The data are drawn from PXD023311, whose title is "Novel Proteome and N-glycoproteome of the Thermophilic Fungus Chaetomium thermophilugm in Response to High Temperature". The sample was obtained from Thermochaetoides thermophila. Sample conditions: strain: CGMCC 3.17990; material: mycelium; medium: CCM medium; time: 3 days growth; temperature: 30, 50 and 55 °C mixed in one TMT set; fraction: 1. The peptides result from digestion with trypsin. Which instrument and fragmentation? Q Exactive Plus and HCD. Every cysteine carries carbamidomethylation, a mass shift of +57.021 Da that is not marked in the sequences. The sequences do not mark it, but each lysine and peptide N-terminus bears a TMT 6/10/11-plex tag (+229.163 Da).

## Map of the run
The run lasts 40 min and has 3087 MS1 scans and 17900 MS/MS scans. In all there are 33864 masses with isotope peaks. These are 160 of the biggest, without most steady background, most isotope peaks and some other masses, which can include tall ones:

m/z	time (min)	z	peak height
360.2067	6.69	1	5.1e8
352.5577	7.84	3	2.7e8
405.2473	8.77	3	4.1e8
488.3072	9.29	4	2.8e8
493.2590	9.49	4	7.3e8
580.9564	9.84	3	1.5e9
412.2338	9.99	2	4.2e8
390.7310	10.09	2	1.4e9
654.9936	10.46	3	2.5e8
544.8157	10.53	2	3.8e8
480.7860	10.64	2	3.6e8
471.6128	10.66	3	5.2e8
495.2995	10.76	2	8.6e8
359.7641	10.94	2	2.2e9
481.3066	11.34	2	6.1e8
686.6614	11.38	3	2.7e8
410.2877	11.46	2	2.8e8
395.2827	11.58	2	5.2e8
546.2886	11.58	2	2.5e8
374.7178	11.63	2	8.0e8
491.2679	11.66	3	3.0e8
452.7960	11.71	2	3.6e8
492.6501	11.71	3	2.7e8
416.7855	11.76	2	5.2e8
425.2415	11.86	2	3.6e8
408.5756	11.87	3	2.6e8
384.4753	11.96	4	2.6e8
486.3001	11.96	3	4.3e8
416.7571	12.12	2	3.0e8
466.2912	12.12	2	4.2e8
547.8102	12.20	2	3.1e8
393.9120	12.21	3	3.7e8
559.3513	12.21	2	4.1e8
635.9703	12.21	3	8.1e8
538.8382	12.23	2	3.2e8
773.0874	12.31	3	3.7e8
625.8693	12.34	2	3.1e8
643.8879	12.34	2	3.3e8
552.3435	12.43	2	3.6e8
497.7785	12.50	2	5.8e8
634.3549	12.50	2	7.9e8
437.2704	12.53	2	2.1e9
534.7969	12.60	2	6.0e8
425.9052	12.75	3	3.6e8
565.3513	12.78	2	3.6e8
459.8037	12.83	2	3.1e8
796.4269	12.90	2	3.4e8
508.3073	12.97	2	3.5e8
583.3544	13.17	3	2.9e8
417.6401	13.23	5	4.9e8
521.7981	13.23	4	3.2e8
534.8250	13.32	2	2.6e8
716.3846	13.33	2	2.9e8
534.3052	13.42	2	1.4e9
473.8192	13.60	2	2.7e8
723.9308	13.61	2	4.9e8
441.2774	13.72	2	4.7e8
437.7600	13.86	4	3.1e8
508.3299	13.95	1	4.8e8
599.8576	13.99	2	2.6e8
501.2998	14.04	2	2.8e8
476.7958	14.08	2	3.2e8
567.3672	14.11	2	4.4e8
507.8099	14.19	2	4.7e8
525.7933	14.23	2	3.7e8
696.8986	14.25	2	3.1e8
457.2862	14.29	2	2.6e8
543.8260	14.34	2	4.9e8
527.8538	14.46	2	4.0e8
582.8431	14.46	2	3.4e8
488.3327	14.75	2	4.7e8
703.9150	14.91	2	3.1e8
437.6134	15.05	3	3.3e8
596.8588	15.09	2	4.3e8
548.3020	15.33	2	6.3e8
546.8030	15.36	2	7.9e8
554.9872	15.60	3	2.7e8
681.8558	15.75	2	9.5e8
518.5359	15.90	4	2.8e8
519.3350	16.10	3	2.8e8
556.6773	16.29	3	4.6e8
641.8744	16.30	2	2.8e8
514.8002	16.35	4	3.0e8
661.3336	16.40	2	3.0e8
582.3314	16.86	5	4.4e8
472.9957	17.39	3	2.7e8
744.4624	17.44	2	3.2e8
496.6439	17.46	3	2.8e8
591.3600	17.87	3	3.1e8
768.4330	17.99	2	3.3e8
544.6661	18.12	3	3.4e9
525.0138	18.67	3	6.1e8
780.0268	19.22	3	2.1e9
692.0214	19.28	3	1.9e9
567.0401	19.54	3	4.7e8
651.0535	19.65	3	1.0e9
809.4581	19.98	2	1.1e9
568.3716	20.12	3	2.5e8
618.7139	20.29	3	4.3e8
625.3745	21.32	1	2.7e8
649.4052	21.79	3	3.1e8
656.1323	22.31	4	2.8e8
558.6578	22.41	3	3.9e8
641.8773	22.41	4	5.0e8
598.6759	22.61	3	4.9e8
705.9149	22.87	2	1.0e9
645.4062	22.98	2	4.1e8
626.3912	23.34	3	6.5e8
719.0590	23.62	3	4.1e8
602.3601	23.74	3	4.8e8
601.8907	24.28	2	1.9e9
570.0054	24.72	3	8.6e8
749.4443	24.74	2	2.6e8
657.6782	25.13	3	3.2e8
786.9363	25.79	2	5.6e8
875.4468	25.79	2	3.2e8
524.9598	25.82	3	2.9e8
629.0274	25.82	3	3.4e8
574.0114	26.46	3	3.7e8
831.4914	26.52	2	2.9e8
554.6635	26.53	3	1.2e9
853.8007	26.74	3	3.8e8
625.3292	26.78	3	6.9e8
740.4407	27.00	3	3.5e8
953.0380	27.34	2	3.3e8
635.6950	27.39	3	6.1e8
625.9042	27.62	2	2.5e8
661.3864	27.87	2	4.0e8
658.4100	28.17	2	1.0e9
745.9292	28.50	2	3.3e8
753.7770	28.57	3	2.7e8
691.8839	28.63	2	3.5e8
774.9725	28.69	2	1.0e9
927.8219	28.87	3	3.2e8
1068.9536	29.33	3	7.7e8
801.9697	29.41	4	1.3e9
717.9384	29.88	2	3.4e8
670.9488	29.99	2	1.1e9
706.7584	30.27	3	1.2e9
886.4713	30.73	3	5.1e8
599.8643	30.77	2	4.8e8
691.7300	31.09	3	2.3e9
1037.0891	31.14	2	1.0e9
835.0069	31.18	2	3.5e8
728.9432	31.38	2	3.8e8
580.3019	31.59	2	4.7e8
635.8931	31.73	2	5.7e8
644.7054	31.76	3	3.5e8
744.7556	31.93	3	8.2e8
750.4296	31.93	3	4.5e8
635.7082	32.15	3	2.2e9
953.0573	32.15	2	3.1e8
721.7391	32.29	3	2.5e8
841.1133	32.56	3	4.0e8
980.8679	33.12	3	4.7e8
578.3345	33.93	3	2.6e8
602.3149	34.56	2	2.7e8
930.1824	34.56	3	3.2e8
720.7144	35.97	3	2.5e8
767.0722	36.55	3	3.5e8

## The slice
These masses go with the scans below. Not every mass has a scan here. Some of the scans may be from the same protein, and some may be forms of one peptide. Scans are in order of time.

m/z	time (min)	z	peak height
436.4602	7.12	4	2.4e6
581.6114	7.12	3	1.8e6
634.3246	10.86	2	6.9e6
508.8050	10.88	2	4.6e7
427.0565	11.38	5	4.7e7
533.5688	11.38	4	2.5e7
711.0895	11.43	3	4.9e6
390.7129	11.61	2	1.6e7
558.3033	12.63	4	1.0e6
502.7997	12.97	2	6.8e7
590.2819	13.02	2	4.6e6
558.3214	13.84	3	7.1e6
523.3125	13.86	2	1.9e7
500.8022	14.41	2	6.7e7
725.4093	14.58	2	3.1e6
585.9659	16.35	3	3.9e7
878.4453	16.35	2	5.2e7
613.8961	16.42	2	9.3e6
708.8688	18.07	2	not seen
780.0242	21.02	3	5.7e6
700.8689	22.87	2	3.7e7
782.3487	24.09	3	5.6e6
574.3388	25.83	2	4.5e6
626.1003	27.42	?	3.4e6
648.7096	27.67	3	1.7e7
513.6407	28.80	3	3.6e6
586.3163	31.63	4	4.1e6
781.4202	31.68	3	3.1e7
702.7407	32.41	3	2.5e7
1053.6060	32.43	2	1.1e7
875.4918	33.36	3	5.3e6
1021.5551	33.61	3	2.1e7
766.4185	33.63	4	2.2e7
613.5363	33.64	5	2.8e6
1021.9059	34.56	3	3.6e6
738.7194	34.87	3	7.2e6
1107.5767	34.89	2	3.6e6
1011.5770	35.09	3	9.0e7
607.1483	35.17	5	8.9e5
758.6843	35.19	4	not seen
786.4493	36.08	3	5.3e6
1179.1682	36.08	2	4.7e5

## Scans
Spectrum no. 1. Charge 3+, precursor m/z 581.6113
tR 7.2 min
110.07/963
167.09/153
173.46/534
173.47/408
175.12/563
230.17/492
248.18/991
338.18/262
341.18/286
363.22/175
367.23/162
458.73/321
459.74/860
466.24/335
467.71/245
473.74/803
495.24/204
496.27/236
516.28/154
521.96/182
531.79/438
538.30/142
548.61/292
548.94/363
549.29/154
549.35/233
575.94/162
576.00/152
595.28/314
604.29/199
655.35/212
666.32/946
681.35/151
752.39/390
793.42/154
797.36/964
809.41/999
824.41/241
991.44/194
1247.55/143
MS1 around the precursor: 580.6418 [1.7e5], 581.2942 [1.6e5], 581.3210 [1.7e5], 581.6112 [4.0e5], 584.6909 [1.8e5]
Top candidate: HEQGAGHMAEGYAR
Chance of being right: 0.99
From: Acetolactate synthase (CTHT_0031330, G0S4K5, Chaetomium thermophilum)
Explained peaks: {"b6": 809.41, "y7": 797.36, "Imm-H": 110.07, "y6": 666.32, "b7 2+": 473.74, "y1": 175.12, "intact tag": 230.17, "b5": 752.39, "y4": 466.24, "y5": 595.28, "b4 2+": 341.18, "y8 2+": 467.71, "b2": 496.27, "y9": 991.44, "b1": 367.23, "p-NH3 3+": 575.94, "b4": 681.35, "y12": 1247.55}

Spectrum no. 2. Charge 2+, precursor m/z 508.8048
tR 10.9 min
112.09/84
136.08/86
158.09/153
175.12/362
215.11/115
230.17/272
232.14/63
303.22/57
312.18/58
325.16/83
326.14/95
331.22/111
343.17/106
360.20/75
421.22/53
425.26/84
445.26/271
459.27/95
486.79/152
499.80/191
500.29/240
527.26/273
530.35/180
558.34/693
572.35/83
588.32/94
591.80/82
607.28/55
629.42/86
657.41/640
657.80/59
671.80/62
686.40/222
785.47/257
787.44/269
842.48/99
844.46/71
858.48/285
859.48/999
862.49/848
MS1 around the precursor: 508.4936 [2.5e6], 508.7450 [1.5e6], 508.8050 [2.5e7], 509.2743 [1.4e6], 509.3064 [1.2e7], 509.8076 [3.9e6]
Top candidate: TNLVQGR
Chance of being right: 0.99
From: Mitochondrial zinc maintenance protein 1, mitochondrial (CTHT_0006320, G0RYD7, Chaetomium thermophilum)
Explained peaks: {"b3": 558.34, "b4": 657.41, "y1": 175.12, "intact tag": 230.17, "b2": 445.26, "b5": 785.47, "p-NH3 2+": 500.29, "y6": 686.40, "p-H2O 2+": 499.80, "a3": 530.35, "y1-NH3": 158.09, "y2-NH3": 215.11, "b1": 331.22, "y3-NH3": 343.17, "y4": 459.27, "a4": 629.42, "Imm-R-NH3": 112.09, "y5": 572.35, "y3": 360.20, "y2": 232.14, "a1": 303.22}

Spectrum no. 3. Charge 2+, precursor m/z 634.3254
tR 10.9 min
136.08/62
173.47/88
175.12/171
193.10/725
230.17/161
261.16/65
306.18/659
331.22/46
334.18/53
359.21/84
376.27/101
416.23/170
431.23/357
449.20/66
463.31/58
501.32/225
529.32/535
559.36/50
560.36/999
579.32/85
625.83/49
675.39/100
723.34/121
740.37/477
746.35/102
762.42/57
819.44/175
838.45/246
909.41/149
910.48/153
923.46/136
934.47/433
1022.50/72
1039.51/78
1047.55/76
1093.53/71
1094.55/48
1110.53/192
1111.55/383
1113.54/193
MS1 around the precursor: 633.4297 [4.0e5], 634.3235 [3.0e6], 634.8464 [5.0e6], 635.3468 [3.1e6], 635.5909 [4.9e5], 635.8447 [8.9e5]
Top candidate: DSQEGYIAR
Chance of being right: 0.90
From: t-SNARE coiled-coil homology domain-containing protein (CTHT_0004340, G0RZV4, Chaetomium thermophilum)
Explained peaks: {"y1": 175.12, "intact tag": 230.17, "b6": 909.41, "y8": 923.46, "b5": 746.35, "y5": 579.32, "b7": 1022.50, "b8": 1093.53, "Imm-Y": 136.08}
Likely co-fragmented peptide: EGIPPDQQR (2+), giving b2 416.23, y3 431.23, b3 529.32, y6 740.37, b6 838.45

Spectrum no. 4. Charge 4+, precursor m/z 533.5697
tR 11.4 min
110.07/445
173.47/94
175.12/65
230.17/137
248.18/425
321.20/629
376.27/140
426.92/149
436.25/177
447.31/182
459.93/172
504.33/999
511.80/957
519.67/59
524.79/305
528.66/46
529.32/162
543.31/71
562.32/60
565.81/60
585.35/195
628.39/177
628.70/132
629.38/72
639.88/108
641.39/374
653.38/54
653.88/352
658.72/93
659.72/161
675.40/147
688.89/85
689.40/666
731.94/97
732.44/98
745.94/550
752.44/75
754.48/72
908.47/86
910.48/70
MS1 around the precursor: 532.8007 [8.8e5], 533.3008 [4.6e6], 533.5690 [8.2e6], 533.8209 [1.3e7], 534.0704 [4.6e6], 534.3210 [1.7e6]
Top candidate: DYWKALALAHGAK
Chance of being right: 0.80
From: Cross-pathway control protein 1 (CTHT_0041010, G0SA50, Chaetomium thermophilum), if the peptide is right
Explained peaks: {"y3": 504.33, "y4 2+": 321.20, "b9 2+": 745.94, "Imm-H": 110.07, "y4": 641.39, "b7 2+": 653.88, "y2": 447.31, "p-NH3 4+": 529.32, "y1": 376.27, "intact tag": 230.17, "b10 3+": 543.31, "b11 3+": 562.32}

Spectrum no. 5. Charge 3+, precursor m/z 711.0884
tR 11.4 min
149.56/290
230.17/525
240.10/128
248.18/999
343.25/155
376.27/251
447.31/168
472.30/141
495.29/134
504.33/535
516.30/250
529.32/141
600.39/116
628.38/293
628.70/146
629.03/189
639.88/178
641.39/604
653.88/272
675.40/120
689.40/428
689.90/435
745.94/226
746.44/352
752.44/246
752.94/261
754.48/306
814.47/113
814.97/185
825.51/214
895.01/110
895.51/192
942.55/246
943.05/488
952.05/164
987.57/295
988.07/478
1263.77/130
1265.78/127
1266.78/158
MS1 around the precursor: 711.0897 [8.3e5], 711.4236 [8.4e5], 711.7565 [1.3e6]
Top candidate: DYWKALALAHGAK
Chance of being right: 0.55
Other possibilities: DYWKALAALHGAK, 0.05
The peaks leave doubt about the order of one residue pair.
From: Cross-pathway control protein 1 (CTHT_0041010, G0SA50, Chaetomium thermophilum), if the peptide is right
Explained peaks for the leading candidate: {"y4": 641.39, "y3": 504.33, "intact tag": 230.17, "b9 2+ 13C": 746.44, "b7 2+": 653.88, "y1": 376.27, "b9 2+": 745.94, "y6": 825.51, "b10 2+ 13C": 814.97, "y2": 447.31, "b10 2+": 814.47}

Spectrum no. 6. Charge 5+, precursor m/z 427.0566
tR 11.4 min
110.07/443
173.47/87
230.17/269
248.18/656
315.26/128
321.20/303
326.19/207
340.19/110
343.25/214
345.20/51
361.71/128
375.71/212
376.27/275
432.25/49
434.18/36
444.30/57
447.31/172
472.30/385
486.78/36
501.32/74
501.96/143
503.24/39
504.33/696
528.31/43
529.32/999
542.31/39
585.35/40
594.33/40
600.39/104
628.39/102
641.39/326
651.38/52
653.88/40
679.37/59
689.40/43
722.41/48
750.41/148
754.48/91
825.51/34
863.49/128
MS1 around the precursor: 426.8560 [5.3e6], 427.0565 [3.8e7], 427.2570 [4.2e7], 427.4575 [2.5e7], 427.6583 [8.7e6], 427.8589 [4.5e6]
Top candidate: DYWKALALAHGAK
Chance of being right: 0.85
From: Cross-pathway control protein 1 (CTHT_0041010, G0SA50, Chaetomium thermophilum)
Explained peaks: {"y3": 504.33, "Imm-H": 110.07, "y4": 641.39, "y4 2+": 321.20, "y1": 376.27, "intact tag": 230.17, "y2": 447.31, "b1": 345.20, "b7 2+": 653.88, "y6": 825.51}

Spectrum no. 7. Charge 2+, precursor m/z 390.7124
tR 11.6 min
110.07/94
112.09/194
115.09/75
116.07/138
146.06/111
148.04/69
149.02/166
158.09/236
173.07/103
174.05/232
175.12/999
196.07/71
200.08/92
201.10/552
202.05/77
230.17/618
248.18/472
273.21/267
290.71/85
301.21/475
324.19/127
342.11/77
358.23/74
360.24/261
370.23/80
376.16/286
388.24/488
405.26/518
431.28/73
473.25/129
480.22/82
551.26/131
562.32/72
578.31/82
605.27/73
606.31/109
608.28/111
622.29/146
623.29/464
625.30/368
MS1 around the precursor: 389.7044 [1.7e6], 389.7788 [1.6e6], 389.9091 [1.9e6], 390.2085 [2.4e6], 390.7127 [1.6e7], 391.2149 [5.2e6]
Top candidate: not identified

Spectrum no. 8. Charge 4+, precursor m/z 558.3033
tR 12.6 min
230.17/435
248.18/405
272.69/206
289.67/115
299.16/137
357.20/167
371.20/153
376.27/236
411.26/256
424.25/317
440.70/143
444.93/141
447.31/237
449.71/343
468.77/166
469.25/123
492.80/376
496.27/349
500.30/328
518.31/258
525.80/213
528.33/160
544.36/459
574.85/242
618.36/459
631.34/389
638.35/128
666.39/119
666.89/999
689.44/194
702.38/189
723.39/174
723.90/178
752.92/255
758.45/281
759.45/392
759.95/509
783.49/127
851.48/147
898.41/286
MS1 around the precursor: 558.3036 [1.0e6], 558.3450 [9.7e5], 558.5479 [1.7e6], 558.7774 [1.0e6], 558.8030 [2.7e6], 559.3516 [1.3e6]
Top candidate: GHPGYLTPAQQAQVHQLR
Chance of being right: 0.50
From: CRAL-TRIO domain-containing protein (CTHT_0016350, G0S286, Chaetomium thermophilum), if the peptide is right
Explained peaks: {"intact tag": 230.17, "b2": 424.25, "b5 2+": 371.20, "y7": 851.48, "y11 2+": 638.35, "b7-H2O 2+": 469.25, "b4 2+": 289.67}

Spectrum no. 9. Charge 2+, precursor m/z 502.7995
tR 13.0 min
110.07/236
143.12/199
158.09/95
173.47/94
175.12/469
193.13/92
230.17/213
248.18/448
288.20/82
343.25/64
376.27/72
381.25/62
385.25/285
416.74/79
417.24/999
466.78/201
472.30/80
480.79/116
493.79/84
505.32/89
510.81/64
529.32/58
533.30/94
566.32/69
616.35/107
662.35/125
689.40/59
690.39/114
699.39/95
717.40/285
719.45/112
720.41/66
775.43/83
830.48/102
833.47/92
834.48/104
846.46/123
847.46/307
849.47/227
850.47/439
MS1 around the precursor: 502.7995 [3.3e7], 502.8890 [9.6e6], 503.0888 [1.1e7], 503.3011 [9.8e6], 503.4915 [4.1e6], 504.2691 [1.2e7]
Top candidate: IEGSTLR
Chance of being right: 0.85
From: Quinone oxidoreductase-like protein (CTHT_0051430, G0SDD8, Chaetomium thermophilum)
Explained peaks: {"y1": 175.12, "b5": 717.40, "intact tag": 230.17, "y6": 662.35, "b4": 616.35, "b6": 830.48, "y1-NH3": 158.09, "b5-H2O": 699.39, "y5": 533.30, "p-H2O 2+": 493.79, "y2": 288.20, "b2": 472.30, "b1": 343.25, "a5": 689.40, "b3": 529.32}

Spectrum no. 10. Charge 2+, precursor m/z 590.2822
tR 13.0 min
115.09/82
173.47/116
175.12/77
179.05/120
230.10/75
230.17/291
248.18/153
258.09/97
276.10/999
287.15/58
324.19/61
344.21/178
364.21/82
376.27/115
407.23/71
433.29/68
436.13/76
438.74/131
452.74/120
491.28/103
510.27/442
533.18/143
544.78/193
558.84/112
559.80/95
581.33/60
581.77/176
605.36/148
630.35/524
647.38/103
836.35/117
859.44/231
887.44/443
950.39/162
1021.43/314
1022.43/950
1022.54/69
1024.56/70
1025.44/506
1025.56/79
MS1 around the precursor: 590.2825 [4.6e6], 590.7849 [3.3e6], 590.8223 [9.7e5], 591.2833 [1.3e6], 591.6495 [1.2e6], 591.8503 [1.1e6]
Top candidate: NFRPCPC
Chance of being right: 0.99
From: General negative regulator of transcription subunit 4 (CTHT_0043390, G0S8U0, Chaetomium thermophilum)
Explained peaks: {"y2": 276.10, "b3-NH3": 630.35, "b5-NH3": 887.44, "intact tag": 230.17, "b1": 344.21, "p-NH3 2+": 581.77, "y4": 533.18, "b5 2+": 452.74, "y1": 179.05, "y6": 836.35, "b2": 491.28, "b3": 647.38, "y2-H2O": 258.09, "b4-NH3 2+": 364.21, "y3": 436.13}

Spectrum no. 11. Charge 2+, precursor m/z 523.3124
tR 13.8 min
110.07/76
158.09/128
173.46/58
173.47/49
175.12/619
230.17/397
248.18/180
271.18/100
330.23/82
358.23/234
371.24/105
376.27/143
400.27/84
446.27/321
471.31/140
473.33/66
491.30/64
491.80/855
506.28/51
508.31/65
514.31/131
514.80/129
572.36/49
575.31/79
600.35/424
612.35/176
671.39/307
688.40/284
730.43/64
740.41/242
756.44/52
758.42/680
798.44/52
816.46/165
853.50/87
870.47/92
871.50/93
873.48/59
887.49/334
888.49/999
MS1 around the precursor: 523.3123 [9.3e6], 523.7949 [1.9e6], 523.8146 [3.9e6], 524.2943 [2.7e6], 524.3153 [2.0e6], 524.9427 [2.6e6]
Top candidate: QLEASIR
Chance of being right: 0.95
From: Acetolactate synthase (CTHT_0031330, G0S4K5, Chaetomium thermophilum)
Explained peaks: {"b5": 758.42, "y1": 175.12, "b3": 600.35, "intact tag": 230.17, "y4": 446.27, "b4": 671.39, "y6": 688.40, "b5-H2O": 740.41, "b1": 358.23, "b2": 471.31, "p-H2O 2+": 514.31, "p-NH3 2+": 514.80, "y1-NH3": 158.09, "y2-NH3": 271.18, "b6-H2O": 853.50, "a1": 330.23, "y5": 575.31, "a5": 730.43, "a3": 572.36}

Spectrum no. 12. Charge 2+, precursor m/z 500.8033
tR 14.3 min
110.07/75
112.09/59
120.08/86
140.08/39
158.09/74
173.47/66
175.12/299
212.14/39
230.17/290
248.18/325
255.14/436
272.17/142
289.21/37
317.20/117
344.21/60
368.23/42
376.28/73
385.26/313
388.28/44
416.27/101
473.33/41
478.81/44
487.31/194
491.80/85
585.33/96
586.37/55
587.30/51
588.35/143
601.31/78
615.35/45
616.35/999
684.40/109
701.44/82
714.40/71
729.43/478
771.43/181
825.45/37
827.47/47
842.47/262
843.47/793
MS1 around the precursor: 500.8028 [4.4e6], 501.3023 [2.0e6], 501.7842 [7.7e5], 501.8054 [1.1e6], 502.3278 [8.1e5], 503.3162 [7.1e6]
Top candidate: SVAELPR
Chance of being right: 0.99
From: Acetolactate synthase (CTHT_0031330, G0S4K5, Chaetomium thermophilum)
Explained peaks: {"b4": 616.35, "b5": 729.43, "y2-NH3": 255.14, "y3": 385.26, "y1": 175.12, "intact tag": 230.17, "b3": 487.31, "a4": 588.35, "y2": 272.17, "b1": 317.20, "y6": 684.40, "b2": 416.27, "y5": 585.33, "p-H2O 2+": 491.80, "a5": 701.44, "y1-NH3": 158.09, "Imm-R-NH3": 112.09, "a2": 388.28, "y3-NH3": 368.23, "a1": 289.21}

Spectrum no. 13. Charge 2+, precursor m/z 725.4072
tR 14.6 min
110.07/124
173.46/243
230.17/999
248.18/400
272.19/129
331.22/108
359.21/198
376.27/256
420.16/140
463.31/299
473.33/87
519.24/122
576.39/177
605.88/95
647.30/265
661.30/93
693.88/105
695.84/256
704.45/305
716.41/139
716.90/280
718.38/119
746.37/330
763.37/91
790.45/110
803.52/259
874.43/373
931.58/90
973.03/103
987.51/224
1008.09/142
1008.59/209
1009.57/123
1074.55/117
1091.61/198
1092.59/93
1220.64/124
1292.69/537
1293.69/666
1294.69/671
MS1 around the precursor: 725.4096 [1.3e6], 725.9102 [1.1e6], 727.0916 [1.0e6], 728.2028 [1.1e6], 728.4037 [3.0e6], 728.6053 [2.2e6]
Top candidate: ECQVQISK
Chance of being right: 0.99
From: Putative vacuolar protein sorting-associated protein (CTHT_0023300, G0S4R9, Chaetomium thermophilum)
Explained peaks: {"intact tag": 230.17, "b5": 874.43, "b4": 746.37, "y4": 704.45, "y2": 463.31, "p-NH3 2+": 716.90, "b3": 647.30, "y5": 803.52, "y1": 376.27, "b6": 987.51, "y7": 1091.61, "b1": 359.21, "y3": 576.39, "p-H2O 2+": 716.41, "b2": 519.24, "a4": 718.38, "b7": 1074.55, "a1": 331.22, "y6": 931.58}

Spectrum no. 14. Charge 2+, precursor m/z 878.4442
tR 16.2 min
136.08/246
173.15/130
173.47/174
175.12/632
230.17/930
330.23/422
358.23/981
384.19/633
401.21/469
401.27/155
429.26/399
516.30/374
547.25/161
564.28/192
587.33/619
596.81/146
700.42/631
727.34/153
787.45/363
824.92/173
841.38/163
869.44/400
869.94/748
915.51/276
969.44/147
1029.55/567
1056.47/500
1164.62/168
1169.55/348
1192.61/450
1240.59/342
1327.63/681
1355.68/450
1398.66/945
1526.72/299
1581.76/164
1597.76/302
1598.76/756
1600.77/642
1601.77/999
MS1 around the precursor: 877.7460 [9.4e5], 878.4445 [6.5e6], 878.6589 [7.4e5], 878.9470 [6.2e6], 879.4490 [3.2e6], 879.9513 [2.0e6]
Top candidate: QASALSQNYYPER
Chance of being right: 0.99
From: CRAL-TRIO domain-containing protein (CTHT_0016350, G0S286, Chaetomium thermophilum)
Explained peaks: {"b1": 358.23, "y12": 1398.66, "intact tag": 230.17, "p-NH3 2+": 869.94, "y11": 1327.63, "y3-NH3": 384.19, "y1": 175.12, "b5": 700.42, "b4": 587.33, "b8": 1029.55, "y8": 1056.47, "y3": 401.21, "b10": 1355.68, "b9": 1192.61, "a1": 330.23, "p-H2O 2+": 869.44, "b2": 429.26, "b3": 516.30, "b6": 787.45, "y9": 1169.55, "y10": 1240.59, "b7": 915.51, "Imm-Y": 136.08, "y4": 564.28, "a9": 1164.62, "y6": 841.38, "y4-NH3": 547.25, "a2": 401.27, "y5": 727.34, "y7": 969.44}

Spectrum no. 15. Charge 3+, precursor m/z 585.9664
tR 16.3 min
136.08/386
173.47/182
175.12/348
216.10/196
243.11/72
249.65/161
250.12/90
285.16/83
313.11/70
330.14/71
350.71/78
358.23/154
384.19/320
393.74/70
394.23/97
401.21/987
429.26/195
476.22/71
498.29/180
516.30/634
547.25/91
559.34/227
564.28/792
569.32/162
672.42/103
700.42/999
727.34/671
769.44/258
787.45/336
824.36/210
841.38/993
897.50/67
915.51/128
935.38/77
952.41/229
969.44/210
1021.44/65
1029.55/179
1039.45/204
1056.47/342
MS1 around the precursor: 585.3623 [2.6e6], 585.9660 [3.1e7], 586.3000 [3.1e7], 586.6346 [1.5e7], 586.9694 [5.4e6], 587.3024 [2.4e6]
The same neutral mass as scan 14, in a different charge state and at about the same time. The peaks in common include that scan's b8, y1, y3, y4, y5, y6, y7 and y8.
Top candidate: QASALSQNYYPER
Chance of being right: 0.99
From: CRAL-TRIO domain-containing protein (CTHT_0016350, G0S286, Chaetomium thermophilum)
Explained peaks: {"b5": 700.42, "y6": 841.38, "y3": 401.21, "y4": 564.28, "y5": 727.34, "b3": 516.30, "Imm-Y": 136.08, "y1": 175.12, "y8": 1056.47, "b6": 787.45, "y3-NH3": 384.19, "b6-H2O": 769.44, "y7-NH3": 952.41, "y6-NH3": 824.36, "y7": 969.44, "y8-NH3": 1039.45, "internal SQ": 216.10, "b2": 429.26, "b3-H2O": 498.29, "b8": 1029.55, "b4-H2O": 569.32, "b1": 358.23, "b7": 915.51, "a5": 672.42, "y4-NH3": 547.25, "internal QN": 243.11, "y7-H2O 2+": 476.22, "internal SQN": 330.14, "b7-H2O": 897.50}

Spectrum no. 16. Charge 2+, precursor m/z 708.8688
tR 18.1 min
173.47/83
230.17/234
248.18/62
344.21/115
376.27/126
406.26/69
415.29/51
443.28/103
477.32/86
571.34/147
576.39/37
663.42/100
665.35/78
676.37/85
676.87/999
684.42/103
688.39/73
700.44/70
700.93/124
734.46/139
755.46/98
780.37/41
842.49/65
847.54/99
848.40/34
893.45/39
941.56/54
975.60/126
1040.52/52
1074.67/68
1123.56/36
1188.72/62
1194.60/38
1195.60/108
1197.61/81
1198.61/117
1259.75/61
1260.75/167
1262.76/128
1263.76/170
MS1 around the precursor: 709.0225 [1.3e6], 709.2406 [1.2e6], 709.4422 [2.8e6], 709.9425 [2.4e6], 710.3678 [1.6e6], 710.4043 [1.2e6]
Top candidate: M[Oxidation]FIDCEK
Chance of being right: 0.90
From: CRAL-TRIO domain-containing protein (CTHT_0016350, G0S286, Chaetomium thermophilum)
Explained peaks: {"p-CH4SO 2+": 676.87, "intact tag": 230.17, "y1": 376.27, "y3": 665.35, "b4-CH4SO": 688.39, "y6": 1040.52, "y4": 780.37, "y5": 893.45}
Likely co-fragmented peptide: NVQLASVTK (2+), giving b2 443.28, y2 477.32, b3 571.34, y3 576.39, y4 663.42, b4 684.42, y5 734.46, b5 755.46, b6 842.49, y6 847.54, b7 941.56, y7 975.60, y8 1074.67

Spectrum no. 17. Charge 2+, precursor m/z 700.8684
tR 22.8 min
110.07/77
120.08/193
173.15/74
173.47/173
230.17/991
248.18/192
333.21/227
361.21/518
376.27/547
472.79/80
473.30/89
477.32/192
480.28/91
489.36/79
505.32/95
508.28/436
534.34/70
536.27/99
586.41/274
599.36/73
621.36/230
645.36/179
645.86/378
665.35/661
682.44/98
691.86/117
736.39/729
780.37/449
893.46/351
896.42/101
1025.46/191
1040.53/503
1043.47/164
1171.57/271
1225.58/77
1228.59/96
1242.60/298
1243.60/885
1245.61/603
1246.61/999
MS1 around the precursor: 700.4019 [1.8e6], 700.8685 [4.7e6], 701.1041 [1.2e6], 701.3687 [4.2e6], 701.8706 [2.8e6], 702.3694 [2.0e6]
Against scan 16, this peptide measures about 16.00 Da lighter. Shared peaks include that scan's y1, y3, y4, y5 and y6.
Top candidate: MFIDCEK
Chance of being right: 0.99
From: CRAL-TRIO domain-containing protein (CTHT_0016350, G0S286, Chaetomium thermophilum)
Explained peaks: {"intact tag": 230.17, "b4": 736.39, "y3": 665.35, "y1": 376.27, "b1": 361.21, "y6": 1040.53, "y4": 780.37, "b2": 508.28, "y5": 893.46, "b3": 621.36, "a1": 333.21, "Imm-F": 120.08, "b6": 1025.46, "p-H2O 2+": 691.86, "b5": 896.42, "y2": 505.32, "a2": 480.28}

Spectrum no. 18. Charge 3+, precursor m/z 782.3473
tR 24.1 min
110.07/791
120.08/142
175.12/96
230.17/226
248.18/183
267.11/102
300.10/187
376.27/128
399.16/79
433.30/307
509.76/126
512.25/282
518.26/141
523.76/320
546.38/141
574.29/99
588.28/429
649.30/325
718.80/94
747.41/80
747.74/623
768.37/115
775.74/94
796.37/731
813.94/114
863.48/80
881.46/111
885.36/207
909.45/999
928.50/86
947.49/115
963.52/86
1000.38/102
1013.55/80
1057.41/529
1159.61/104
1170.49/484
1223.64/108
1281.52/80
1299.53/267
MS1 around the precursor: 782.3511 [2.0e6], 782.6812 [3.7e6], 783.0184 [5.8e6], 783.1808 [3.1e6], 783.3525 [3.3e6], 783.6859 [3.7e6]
Top candidate: QCMFLHELGDEEDSYSR
Chance of being right: 0.99
From: General negative regulator of transcription subunit 4 (CTHT_0043390, G0S8U0, Chaetomium thermophilum)
Explained peaks: {"b5": 909.45, "Imm-H": 110.07, "b4": 796.37, "y9": 1057.41, "y10": 1170.49, "b7 2+": 588.28, "b3": 649.30, "b6 2+": 523.76, "y4": 512.25, "y11": 1299.53, "intact tag": 230.17, "y7": 885.36, "Imm-F": 120.08, "b2": 518.26, "a4": 768.37, "a5": 881.46, "internal HE": 267.11, "y8": 1000.38, "y1": 175.12, "y12 2+": 718.80, "y11-H2O": 1281.52}

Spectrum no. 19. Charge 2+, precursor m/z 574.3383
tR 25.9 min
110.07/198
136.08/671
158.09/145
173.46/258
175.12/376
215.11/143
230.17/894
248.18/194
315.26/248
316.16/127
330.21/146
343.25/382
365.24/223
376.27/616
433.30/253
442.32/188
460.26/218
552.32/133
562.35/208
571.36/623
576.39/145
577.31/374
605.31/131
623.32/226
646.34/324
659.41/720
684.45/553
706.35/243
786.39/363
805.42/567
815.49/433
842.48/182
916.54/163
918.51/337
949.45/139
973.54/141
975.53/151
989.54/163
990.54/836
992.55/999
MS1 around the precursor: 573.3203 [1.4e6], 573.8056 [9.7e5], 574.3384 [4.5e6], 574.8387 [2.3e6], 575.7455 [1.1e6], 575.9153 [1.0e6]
Top candidate: LVEIMTGR
Chance of being right: 0.99
From: Vacuolar protein sorting-associated protein 54 (CTHT_0028560, G0S7R6, Chaetomium thermophilum)
Explained peaks: {"intact tag": 230.17, "b3": 571.36, "y7": 805.42, "b4": 684.45, "b5": 815.49, "b1": 343.25, "y1": 175.12, "y5": 577.31, "a1": 315.26, "y6": 706.35, "b2": 442.32, "b6": 916.54, "y1-NH3": 158.09, "y2-NH3": 215.11, "y3-NH3": 316.16}

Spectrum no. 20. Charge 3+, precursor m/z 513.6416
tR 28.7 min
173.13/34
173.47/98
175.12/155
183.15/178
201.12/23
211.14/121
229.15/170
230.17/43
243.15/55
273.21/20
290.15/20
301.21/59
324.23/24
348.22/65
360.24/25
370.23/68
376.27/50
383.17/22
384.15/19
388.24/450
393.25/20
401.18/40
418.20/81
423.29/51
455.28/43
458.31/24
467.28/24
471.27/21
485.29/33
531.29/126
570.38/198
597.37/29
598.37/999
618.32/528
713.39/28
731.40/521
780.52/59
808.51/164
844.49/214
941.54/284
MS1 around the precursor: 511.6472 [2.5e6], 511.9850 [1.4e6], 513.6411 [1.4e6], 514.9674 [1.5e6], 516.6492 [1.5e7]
Top candidate: ASPLPLLSIQDR
Chance of being right: 0.99
From: Long-chain-alcohol oxidase (CTHT_0018560, G0S2U9, Chaetomium thermophilum)
Explained peaks: {"b4": 598.37, "y5": 618.32, "y6": 731.40, "b2": 388.24, "y8": 941.54, "y7": 844.49, "a4": 570.38, "internal PL-CO": 183.15, "b6": 808.51, "y1": 175.12, "y4": 531.29, "internal PL": 211.14, "y3": 418.20, "b2-H2O": 370.23, "b1": 301.21, "a6": 780.52, "intact tag": 230.17, "y3-NH3": 401.18, "internal LS-CO": 173.13, "b3": 485.29, "y6-H2O": 713.39, "a2": 360.24, "internal LPL": 324.23, "b3-H2O": 467.28, "internal LS": 201.12, "y8 2+": 471.27, "y2": 290.15, "a1": 273.21}

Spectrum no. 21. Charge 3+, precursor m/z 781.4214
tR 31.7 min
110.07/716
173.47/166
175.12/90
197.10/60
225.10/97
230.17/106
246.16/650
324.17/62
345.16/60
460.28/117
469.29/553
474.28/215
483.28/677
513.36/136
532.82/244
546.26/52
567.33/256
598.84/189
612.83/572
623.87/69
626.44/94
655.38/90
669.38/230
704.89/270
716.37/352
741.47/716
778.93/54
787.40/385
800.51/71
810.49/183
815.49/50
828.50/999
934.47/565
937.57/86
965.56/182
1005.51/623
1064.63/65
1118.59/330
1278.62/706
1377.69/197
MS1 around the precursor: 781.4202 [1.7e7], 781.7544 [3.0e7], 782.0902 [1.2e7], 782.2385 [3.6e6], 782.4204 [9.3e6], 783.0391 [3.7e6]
Top candidate: IGLIDSHVCLAFAGLNADAR
Chance of being right: 0.99
From: Proteasome subunit alpha type (CTHT_0069850, G0SHF6, Chaetomium thermophilum)
Explained peaks: {"b6": 828.50, "Imm-H": 110.07, "b5": 741.47, "y12": 1278.62, "b7 2+": 483.28, "y2": 246.16, "y10": 1005.51, "b9 2+": 612.83, "y9": 934.47, "y8": 787.40, "y7": 716.37, "y11": 1118.59, "b11 2+": 704.89, "b8 2+": 532.82, "b10 2+": 669.38, "b7-H2O 2+": 474.28, "y13": 1377.69, "b6-H2O": 810.49, "b7": 965.56, "b3": 513.36, "intact tag": 230.17, "internal SH": 225.10, "b4": 626.44, "y1": 175.12, "a7": 937.57, "a6": 800.51, "b8": 1064.63, "internal SHV": 324.17, "internal SH-CO": 197.10, "internal CLA": 345.16, "y5": 546.26}

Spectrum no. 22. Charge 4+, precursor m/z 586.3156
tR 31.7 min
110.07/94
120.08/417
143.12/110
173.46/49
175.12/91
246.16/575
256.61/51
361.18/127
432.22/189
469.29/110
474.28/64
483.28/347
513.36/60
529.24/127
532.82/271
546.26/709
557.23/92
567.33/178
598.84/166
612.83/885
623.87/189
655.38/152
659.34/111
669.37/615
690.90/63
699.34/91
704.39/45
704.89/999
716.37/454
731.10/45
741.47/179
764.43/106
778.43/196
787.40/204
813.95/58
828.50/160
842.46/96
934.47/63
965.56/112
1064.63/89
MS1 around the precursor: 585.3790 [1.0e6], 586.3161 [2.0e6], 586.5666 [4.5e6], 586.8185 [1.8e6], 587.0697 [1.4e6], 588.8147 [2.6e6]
Same neutral mass as scan 21, in a different charge state and at about the same time. Recurring here: that scan's b10 2+, b11 2+, y1, y2, y5, y7, y8 and y9.
Top candidate: IGLIDSHVCLAFAGLNADAR
Chance of being right: 0.99
From: Proteasome subunit alpha type (CTHT_0069850, G0SHF6, Chaetomium thermophilum)
Explained peaks: {"b11 2+": 704.89, "b9 2+": 612.83, "y5": 546.26, "b10 2+": 669.37, "y2": 246.16, "y7": 716.37, "Imm-F": 120.08, "b7 2+": 483.28, "b8 2+": 532.82, "y8": 787.40, "b12 2+": 778.43, "y4": 432.22, "b5": 741.47, "b6": 828.50, "y5-NH3": 529.24, "y3": 361.18, "b7": 965.56, "y6": 659.34, "b14 2+": 842.46, "Imm-H": 110.07, "y1": 175.12, "y7-NH3": 699.34, "b8": 1064.63, "b7-H2O 2+": 474.28, "y9": 934.47, "b3": 513.36, "b13 2+": 813.95}

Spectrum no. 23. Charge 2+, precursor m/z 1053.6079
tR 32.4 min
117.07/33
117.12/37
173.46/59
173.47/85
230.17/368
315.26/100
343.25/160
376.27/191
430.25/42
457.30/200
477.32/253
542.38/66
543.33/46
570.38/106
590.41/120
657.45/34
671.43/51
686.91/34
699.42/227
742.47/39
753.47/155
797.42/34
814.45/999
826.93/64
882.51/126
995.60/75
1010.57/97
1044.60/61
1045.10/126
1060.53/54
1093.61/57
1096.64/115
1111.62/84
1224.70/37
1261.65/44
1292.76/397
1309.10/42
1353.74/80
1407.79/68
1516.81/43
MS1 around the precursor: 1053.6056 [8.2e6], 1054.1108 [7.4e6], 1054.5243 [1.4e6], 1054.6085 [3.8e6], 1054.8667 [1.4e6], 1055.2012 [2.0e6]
Top candidate: LNLEDPVTIEYITK
Chance of being right: 0.99
From: Proteasome subunit alpha type (CTHT_0069850, G0SHF6, Chaetomium thermophilum)
Explained peaks: {"b5": 814.45, "y9": 1292.76, "intact tag": 230.17, "y2": 477.32, "b4": 699.42, "b2": 457.30, "y1": 376.27, "b1": 343.25, "y4": 753.47, "y5": 882.51, "p-H2O 2+ 13C": 1045.10, "y3": 590.41, "y7": 1096.64, "b3": 570.38, "a1": 315.26, "b7": 1010.57, "b8": 1111.62, "b10": 1353.74, "y6": 995.60, "y10": 1407.79, "a3": 542.38, "p-H2O 2+": 1044.60, "b8-H2O": 1093.61, "a4": 671.43, "b11": 1516.81, "b9": 1224.70, "b5-NH3": 797.42}

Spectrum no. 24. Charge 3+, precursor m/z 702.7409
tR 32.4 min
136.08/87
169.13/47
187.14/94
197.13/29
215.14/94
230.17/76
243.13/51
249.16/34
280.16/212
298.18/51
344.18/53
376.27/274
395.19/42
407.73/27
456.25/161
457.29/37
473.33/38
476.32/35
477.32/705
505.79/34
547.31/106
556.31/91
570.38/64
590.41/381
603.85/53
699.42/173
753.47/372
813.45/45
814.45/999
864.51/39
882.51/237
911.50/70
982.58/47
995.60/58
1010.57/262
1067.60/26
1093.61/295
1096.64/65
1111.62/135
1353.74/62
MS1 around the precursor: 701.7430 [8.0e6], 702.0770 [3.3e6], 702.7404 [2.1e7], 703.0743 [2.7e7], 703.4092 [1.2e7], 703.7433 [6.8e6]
The same neutral mass as scan 23, in a different charge state and at about the same time. The peaks in common include that scan's b10, y1, y2, y3, y4, y5, y6 and y7.
Top candidate: LNLEDPVTIEYITK
Chance of being right: 0.99
From: Proteasome subunit alpha type (CTHT_0069850, G0SHF6, Chaetomium thermophilum)
Explained peaks: {"b5": 814.45, "y2": 477.32, "y3": 590.41, "y4": 753.47, "b8-H2O": 1093.61, "y1": 376.27, "b7": 1010.57, "y5": 882.51, "internal PVT-H2O": 280.16, "b4": 699.42, "b8": 1111.62, "internal TI-CO": 187.14, "internal TI": 215.14, "Imm-Y": 136.08, "intact tag": 230.17, "b6": 911.50, "y7": 1096.64, "b3": 570.38, "b10": 1353.74, "y6": 995.60, "internal TIE": 344.18, "internal PVT": 298.18, "internal LE": 243.13, "internal PV-CO": 169.13, "a7": 982.58, "y5-H2O": 864.51, "b2": 457.29, "internal PV": 197.13}

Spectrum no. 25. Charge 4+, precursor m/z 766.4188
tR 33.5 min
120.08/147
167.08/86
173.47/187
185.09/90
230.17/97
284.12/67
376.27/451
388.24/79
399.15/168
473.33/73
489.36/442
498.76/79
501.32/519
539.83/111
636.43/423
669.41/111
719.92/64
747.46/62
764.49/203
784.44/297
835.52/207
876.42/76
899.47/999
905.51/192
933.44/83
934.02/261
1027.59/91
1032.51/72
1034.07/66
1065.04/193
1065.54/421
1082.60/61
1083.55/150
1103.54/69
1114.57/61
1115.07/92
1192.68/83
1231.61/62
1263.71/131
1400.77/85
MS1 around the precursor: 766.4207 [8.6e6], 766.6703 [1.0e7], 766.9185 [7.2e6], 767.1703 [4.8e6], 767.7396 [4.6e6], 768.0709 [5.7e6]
Top candidate: ASLPADDPSIGPAIQHAEEVAQFLK
Chance of being right: 0.99
From: Mitochondrial zinc maintenance protein 1, mitochondrial (CTHT_0006320, G0RYD7, Chaetomium thermophilum)
Explained peaks: {"b7": 899.47, "b3": 501.32, "y1": 376.27, "y2": 489.36, "y3": 636.43, "b9-H2O": 1065.54, "b6": 784.44, "y15 2+": 934.02, "y5": 835.52, "y4": 764.49, "b19 2+": 1065.04, "y14 2+": 905.51, "internal PADD": 399.15, "b9": 1083.55, "Imm-F": 120.08, "y9": 1263.71, "b5": 669.41, "intact tag": 230.17, "b20 2+ 13C": 1115.07, "internal PS": 185.09, "internal PS-H2O": 167.08, "y10": 1400.77, "y8": 1192.68, "b2": 388.24, "a3": 473.33, "internal PAD": 284.12, "y17 2+": 1034.07, "y4-NH3": 747.46, "b20 2+": 1114.57, "y18 2+": 1082.60}

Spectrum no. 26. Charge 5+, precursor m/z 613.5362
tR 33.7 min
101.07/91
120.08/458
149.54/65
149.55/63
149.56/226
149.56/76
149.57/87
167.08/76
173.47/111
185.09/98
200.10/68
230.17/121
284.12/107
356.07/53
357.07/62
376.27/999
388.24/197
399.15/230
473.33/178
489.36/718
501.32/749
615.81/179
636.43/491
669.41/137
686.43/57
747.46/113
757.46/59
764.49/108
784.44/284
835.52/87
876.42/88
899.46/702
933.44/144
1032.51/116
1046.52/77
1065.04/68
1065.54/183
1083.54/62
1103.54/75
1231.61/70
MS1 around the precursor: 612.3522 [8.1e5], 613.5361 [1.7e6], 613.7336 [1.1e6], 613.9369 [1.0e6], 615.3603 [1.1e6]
Top candidate: ASLPADDPSIGPAIQHAEEVAQFLK as its M+1 isotope
Chance of being right: 0.99
From: Mitochondrial zinc maintenance protein 1, mitochondrial (CTHT_0006320, G0RYD7, Chaetomium thermophilum)
Explained peaks: {"y1": 376.27, "b3": 501.32, "y2": 489.36, "b7": 899.46, "y3": 636.43, "Imm-F": 120.08, "b6": 784.44, "internal PADD": 399.15, "b2": 388.24, "b9-H2O": 1065.54, "a3": 473.33, "b5": 669.41, "intact tag": 230.17, "y4-NH3": 747.46, "y4": 764.49, "internal PAD": 284.12, "internal PS": 185.09, "Imm-Q": 101.07, "y5": 835.52, "internal PS-H2O": 167.08, "b19 2+": 1065.04, "internal AQ": 200.10, "b9": 1083.54}

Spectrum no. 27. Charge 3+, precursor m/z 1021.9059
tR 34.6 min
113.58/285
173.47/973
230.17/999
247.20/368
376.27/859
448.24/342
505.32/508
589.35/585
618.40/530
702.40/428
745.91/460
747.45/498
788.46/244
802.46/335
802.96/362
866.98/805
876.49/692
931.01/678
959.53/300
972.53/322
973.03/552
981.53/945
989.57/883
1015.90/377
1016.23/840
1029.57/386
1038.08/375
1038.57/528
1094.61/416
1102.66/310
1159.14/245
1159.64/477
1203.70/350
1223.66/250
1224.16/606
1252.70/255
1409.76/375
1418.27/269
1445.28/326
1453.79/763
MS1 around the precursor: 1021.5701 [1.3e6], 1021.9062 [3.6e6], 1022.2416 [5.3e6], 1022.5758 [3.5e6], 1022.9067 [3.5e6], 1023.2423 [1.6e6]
Top candidate: W[Dioxidation]LSATKPESLEQTILEELEK
Chance of being right: 0.90
From: Glutathione peroxidase (CTHT_0029180, G0S830, Chaetomium thermophilum)
Explained peaks: {"intact tag": 230.17, "b13 2+": 981.53, "y6": 989.57, "y1": 376.27, "p-NH3 3+": 1016.23, "b11 2+": 866.98, "y5": 876.49, "b12 2+": 931.01, "b17 2+ 13C": 1224.16, "b6 2+": 589.35, "b13-NH3 2+": 973.03, "y3": 618.40, "b14 2+ 13C": 1038.57, "y2": 505.32, "y4": 747.45, "b16 2+ 13C": 1159.64, "b9 2+": 745.91, "b8 2+": 702.40, "b15 2+": 1094.61, "b14-NH3 2+": 1029.57, "p-H2O 3+": 1015.90, "b14 2+": 1038.08, "b10 2+ 13C": 802.96, "y8": 1203.70, "b1": 448.24, "b10 2+": 802.46, "y7": 1102.66, "b17 2+": 1223.66, "b16 2+": 1159.14}

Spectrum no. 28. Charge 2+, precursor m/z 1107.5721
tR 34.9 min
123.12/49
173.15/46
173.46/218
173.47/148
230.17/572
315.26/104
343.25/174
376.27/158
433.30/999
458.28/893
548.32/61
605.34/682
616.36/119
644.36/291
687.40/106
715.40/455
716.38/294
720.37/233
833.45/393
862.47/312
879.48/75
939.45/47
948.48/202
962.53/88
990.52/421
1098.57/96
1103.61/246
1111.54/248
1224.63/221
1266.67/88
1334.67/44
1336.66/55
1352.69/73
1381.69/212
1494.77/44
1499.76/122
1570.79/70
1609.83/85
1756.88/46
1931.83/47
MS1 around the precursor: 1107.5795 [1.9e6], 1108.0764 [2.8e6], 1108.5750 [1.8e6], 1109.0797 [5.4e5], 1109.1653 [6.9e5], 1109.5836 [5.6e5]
Top candidate: LDWAFQLYDIDGDGK
Chance of being right: 0.99
From: Calcium-binding protein NCS-1 (CTHT_0030160, G0S3P8, Chaetomium thermophilum)
Explained peaks: {"y2": 433.30, "b2": 458.28, "y4": 605.34, "intact tag": 230.17, "b4": 715.40, "b6": 990.52, "y6": 833.45, "b5": 862.47, "b3": 644.36, "y8": 1111.54, "b7": 1103.61, "y5": 720.37, "y9": 1224.63, "b9": 1381.69, "y7": 948.48, "b1": 343.25, "y1": 376.27, "y11": 1499.76, "a3": 616.36, "a4": 687.40, "a1": 315.26, "p-H2O 2+": 1098.57, "a6": 962.53, "b8": 1266.67, "y10": 1352.69, "y12": 1570.79, "y3": 548.32, "y13": 1756.88, "b10": 1494.77, "y10-H2O": 1334.67}

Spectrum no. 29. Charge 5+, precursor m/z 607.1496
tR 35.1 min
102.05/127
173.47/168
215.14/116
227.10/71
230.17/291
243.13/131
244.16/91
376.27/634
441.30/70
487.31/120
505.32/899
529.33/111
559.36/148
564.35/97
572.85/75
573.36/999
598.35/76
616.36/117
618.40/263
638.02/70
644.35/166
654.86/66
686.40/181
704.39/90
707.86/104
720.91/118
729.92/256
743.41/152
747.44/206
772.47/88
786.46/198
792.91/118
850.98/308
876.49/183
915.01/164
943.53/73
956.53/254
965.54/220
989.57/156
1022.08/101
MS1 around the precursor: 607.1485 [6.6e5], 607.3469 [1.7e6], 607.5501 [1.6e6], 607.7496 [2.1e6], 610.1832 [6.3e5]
Relative to scan 27, the neutral mass is about 31.98 Da lighter. The peaks in common include that scan's y1, y2, y3, y4, y5 and y6. Shifted by that mass, divided by the ion's charge: scan 27's b6 2+ to 573.36, b8 2+ to 686.40, b9 2+ to 729.92, b10 2+ to 786.46, b11 2+ to 850.98.
Top candidate: WLSATKPESLEQTILEELEK
Chance of being right: 0.99
From: Glutathione peroxidase (CTHT_0029180, G0S830, Chaetomium thermophilum)
Explained peaks: {"b6 2+": 573.36, "y2": 505.32, "y1": 376.27, "b11 2+": 850.98, "intact tag": 230.17, "y3": 618.40, "b9 2+": 729.92, "b13-H2O 2+": 956.53, "b13 2+": 965.54, "y4": 747.44, "b10 2+": 786.46, "y5": 876.49, "b8 2+": 686.40, "b12 2+": 915.01, "y6": 989.57, "internal LE": 243.13, "Imm-E": 102.05, "y2-H2O": 487.31, "b9-H2O 2+": 720.91, "b3": 616.36, "internal TI": 215.14, "b2": 529.33, "b14 2+": 1022.08, "b6-H2O 2+": 564.35, "y2-H2O 2+": 244.16, "b3-H2O": 598.35, "internal PE": 227.10}

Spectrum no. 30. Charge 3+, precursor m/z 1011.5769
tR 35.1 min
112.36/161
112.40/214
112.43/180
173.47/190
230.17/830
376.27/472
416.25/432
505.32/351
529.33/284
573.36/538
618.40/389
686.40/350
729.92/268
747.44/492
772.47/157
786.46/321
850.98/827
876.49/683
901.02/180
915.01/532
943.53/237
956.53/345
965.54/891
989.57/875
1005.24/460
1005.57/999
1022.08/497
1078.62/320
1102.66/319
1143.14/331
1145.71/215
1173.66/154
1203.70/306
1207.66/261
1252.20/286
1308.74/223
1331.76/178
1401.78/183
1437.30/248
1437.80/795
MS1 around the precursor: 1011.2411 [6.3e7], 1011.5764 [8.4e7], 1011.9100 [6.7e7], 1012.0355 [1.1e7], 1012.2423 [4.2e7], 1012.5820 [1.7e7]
Top candidate: WLSATKPESLEQTILEELEK as its M+1 isotope
Chance of being right: 0.99
From: Glutathione peroxidase (CTHT_0029180, G0S830, Chaetomium thermophilum)
Explained peaks: {"p-NH3 3+": 1005.57, "b13 2+": 965.54, "y6": 989.57, "intact tag": 230.17, "b11 2+": 850.98, "y5": 876.49, "b6 2+": 573.36, "b12 2+": 915.01, "b14 2+": 1022.08, "y4": 747.44, "y1": 376.27, "p-H2O 3+": 1005.24, "b1": 416.25, "y3": 618.40, "y2": 505.32, "b8 2+": 686.40, "b13-H2O 2+": 956.53, "b16 2+": 1143.14, "b10 2+": 786.46, "b15 2+": 1078.62, "y7": 1102.66, "y8": 1203.70, "y18 2+": 1252.20, "b2": 529.33, "b9 2+": 729.92, "b17 2+": 1207.66, "y19 2+": 1308.74, "b6": 1145.71, "y9": 1331.76}

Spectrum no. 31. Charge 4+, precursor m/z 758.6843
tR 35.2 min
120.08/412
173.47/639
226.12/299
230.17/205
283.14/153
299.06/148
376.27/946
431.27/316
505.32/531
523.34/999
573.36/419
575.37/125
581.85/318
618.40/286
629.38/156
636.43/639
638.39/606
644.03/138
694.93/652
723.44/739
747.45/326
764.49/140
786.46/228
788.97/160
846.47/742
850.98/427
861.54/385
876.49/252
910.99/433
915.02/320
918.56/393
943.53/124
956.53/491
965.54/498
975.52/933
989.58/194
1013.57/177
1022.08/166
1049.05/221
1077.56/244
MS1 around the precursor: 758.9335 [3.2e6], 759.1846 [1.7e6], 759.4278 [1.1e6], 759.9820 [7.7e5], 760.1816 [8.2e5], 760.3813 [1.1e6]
The same neutral mass as scan 29, at another charge and at about the same time. Shared peaks include scan 29's b13 2+, b14 2+, y1, y2, y3, y4, y5 and y6.
Top candidate: WLSATKPESLEQTILEELEK
Chance of being right: 0.99
From: Glutathione peroxidase (CTHT_0029180, G0S830, Chaetomium thermophilum)
Explained peaks: {"y1": 376.27, "y2": 505.32, "b13 2+": 965.54, "b13-H2O 2+": 956.53, "b11 2+": 850.98, "b6 2+": 573.36, "y4": 747.45, "b12 2+": 915.02, "y3": 618.40, "y5": 876.49, "b10 2+": 786.46, "intact tag": 230.17, "y6": 989.58, "b14-NH3 2+": 1013.57, "b14 2+": 1022.08}

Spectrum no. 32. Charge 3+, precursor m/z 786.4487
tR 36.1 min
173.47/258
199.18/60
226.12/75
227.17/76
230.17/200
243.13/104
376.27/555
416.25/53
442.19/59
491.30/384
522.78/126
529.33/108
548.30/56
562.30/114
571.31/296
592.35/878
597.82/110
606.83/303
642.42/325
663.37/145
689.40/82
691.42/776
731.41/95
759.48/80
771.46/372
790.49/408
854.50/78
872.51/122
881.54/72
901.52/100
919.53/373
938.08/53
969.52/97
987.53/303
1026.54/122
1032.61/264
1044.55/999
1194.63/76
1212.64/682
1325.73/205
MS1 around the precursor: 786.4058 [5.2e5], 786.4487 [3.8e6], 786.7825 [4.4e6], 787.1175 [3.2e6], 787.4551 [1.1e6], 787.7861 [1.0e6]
Top candidate: WLIETDGPALLEVVTDK
Chance of being right: 0.99
From: Acetolactate synthase (CTHT_0031330, G0S4K5, Chaetomium thermophilum)
Explained peaks: {"b7": 1044.55, "y3": 592.35, "y4": 691.42, "b9": 1212.64, "y1": 376.27, "y5": 790.49, "y2": 491.30, "y6": 919.53, "b4": 771.46, "b3": 642.42, "b6": 987.53, "y7": 1032.61, "b10": 1325.73, "intact tag": 230.17, "b5": 872.51, "b7-H2O": 1026.54, "b2": 529.33, "internal IE": 243.13, "y6-H2O": 901.52, "b6-H2O": 969.52, "b5-H2O": 854.50, "internal LI": 227.17, "b9-H2O": 1194.63, "internal GPA": 226.12, "internal LI-CO": 199.18, "b1": 416.25}

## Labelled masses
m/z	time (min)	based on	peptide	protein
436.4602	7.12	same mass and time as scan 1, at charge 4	HEQGAGHMAEGYAR	Acetolactate synthase (G0S4K5)
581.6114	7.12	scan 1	HEQGAGHMAEGYAR	Acetolactate synthase (G0S4K5)
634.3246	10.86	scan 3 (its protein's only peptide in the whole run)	DSQEGYIAR	t-SNARE coiled-coil homology domain-containing protein (G0RZV4) (rests on one peptide)
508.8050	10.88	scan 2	TNLVQGR	Mitochondrial zinc maintenance protein 1, mitochondrial (G0RYD7)
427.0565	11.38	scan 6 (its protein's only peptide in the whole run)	DYWKALALAHGAK	Cross-pathway control protein 1 (G0SA50) (rests on one peptide)
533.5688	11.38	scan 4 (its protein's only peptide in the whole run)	DYWKALALAHGAK (uncertain)	Cross-pathway control protein 1 (G0SA50), if the peptide is right (rests on one peptide)
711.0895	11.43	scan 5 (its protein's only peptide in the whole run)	DYWKALALAHGAK (uncertain)	Cross-pathway control protein 1 (G0SA50), if the peptide is right (rests on one peptide)
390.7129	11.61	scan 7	unassigned	-
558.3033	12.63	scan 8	GHPGYLTPAQQAQVHQLR (uncertain)	CRAL-TRIO domain-containing protein (G0S286), if the peptide is right
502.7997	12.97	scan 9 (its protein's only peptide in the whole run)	IEGSTLR	Quinone oxidoreductase-like protein (G0SDD8) (rests on one peptide)
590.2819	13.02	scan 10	NFRPCPC	General negative regulator of transcription subunit 4 (G0S8U0)
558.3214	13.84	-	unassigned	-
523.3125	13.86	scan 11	QLEASIR	Acetolactate synthase (G0S4K5)
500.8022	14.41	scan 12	SVAELPR	Acetolactate synthase (G0S4K5)
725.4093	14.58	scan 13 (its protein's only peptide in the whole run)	ECQVQISK	Putative vacuolar protein sorting-associated protein (G0S4R9) (rests on one peptide)
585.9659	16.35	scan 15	QASALSQNYYPER	CRAL-TRIO domain-containing protein (G0S286)
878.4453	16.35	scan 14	QASALSQNYYPER	CRAL-TRIO domain-containing protein (G0S286)
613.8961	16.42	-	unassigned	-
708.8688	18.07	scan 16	M[Oxidation]FIDCEK	CRAL-TRIO domain-containing protein (G0S286)
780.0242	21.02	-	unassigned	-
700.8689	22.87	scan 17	MFIDCEK	CRAL-TRIO domain-containing protein (G0S286)
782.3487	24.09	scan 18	QCMFLHELGDEEDSYSR	General negative regulator of transcription subunit 4 (G0S8U0)
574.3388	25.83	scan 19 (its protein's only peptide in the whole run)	LVEIMTGR	Vacuolar protein sorting-associated protein 54 (G0S7R6) (rests on one peptide)
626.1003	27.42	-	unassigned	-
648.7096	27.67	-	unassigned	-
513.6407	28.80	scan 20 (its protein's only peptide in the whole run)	ASPLPLLSIQDR	Long-chain-alcohol oxidase (G0S2U9) (rests on one peptide)
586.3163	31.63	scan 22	IGLIDSHVCLAFAGLNADAR	Proteasome subunit alpha type (G0SHF6)
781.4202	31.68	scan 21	IGLIDSHVCLAFAGLNADAR	Proteasome subunit alpha type (G0SHF6)
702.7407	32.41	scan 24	LNLEDPVTIEYITK	Proteasome subunit alpha type (G0SHF6)
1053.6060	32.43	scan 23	LNLEDPVTIEYITK	Proteasome subunit alpha type (G0SHF6)
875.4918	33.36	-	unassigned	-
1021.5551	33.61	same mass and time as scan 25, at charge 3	ASLPADDPSIGPAIQHAEEVAQFLK	Mitochondrial zinc maintenance protein 1, mitochondrial (G0RYD7)
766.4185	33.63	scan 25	ASLPADDPSIGPAIQHAEEVAQFLK	Mitochondrial zinc maintenance protein 1, mitochondrial (G0RYD7)
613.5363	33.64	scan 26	ASLPADDPSIGPAIQHAEEVAQFLK as its M+1 isotope	Mitochondrial zinc maintenance protein 1, mitochondrial (G0RYD7)
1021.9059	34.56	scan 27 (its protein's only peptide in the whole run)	W[Dioxidation]LSATKPESLEQTILEELEK	Glutathione peroxidase (G0S830) (rests on one peptide)
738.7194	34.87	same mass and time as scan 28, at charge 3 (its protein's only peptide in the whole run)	LDWAFQLYDIDGDGK	Calcium-binding protein NCS-1 (G0S3P8) (rests on one peptide)
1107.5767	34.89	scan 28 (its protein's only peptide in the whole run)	LDWAFQLYDIDGDGK	Calcium-binding protein NCS-1 (G0S3P8) (rests on one peptide)
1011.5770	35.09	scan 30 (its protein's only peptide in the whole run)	WLSATKPESLEQTILEELEK as its M+1 isotope	Glutathione peroxidase (G0S830) (rests on one peptide)
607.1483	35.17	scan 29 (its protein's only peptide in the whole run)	WLSATKPESLEQTILEELEK	Glutathione peroxidase (G0S830) (rests on one peptide)
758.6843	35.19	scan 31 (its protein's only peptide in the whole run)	WLSATKPESLEQTILEELEK	Glutathione peroxidase (G0S830) (rests on one peptide)
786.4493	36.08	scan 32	WLIETDGPALLEVVTDK	Acetolactate synthase (G0S4K5)
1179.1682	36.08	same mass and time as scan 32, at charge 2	WLIETDGPALLEVVTDK	Acetolactate synthase (G0S4K5)

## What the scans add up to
- Scans 1, 11, 12 and 32: 4 peptides of Acetolactate synthase (CTHT_0031330, G0S4K5, Chaetomium thermophilum). These scans cover residues 141-154, 225-231, 289-295 and 639-655 of its 696 residues.
- Scans 2, 25 and 26: 2 peptides of Mitochondrial zinc maintenance protein 1, mitochondrial (CTHT_0006320, G0RYD7, Chaetomium thermophilum). These scans cover residues 41-72 of its 113 residues.
- Scans 10 and 18: 2 peptides of General negative regulator of transcription subunit 4 (CTHT_0043390, G0S8U0, Chaetomium thermophilum). These scans cover residues 30-36 and 224-240 of its 1709 residues.
- Scans 14, 15, 16 and 17: 2 peptides of CRAL-TRIO domain-containing protein (CTHT_0016350, G0S286, Chaetomium thermophilum). These scans cover residues 81-87 and 202-214 of its 341 residues. Scan 8 may belong here too.
- Scans 21, 22, 23 and 24: 2 peptides of Proteasome subunit alpha type (CTHT_0069850, G0SHF6, Chaetomium thermophilum). These scans cover residues 65-84 and 99-112 of its 269 residues.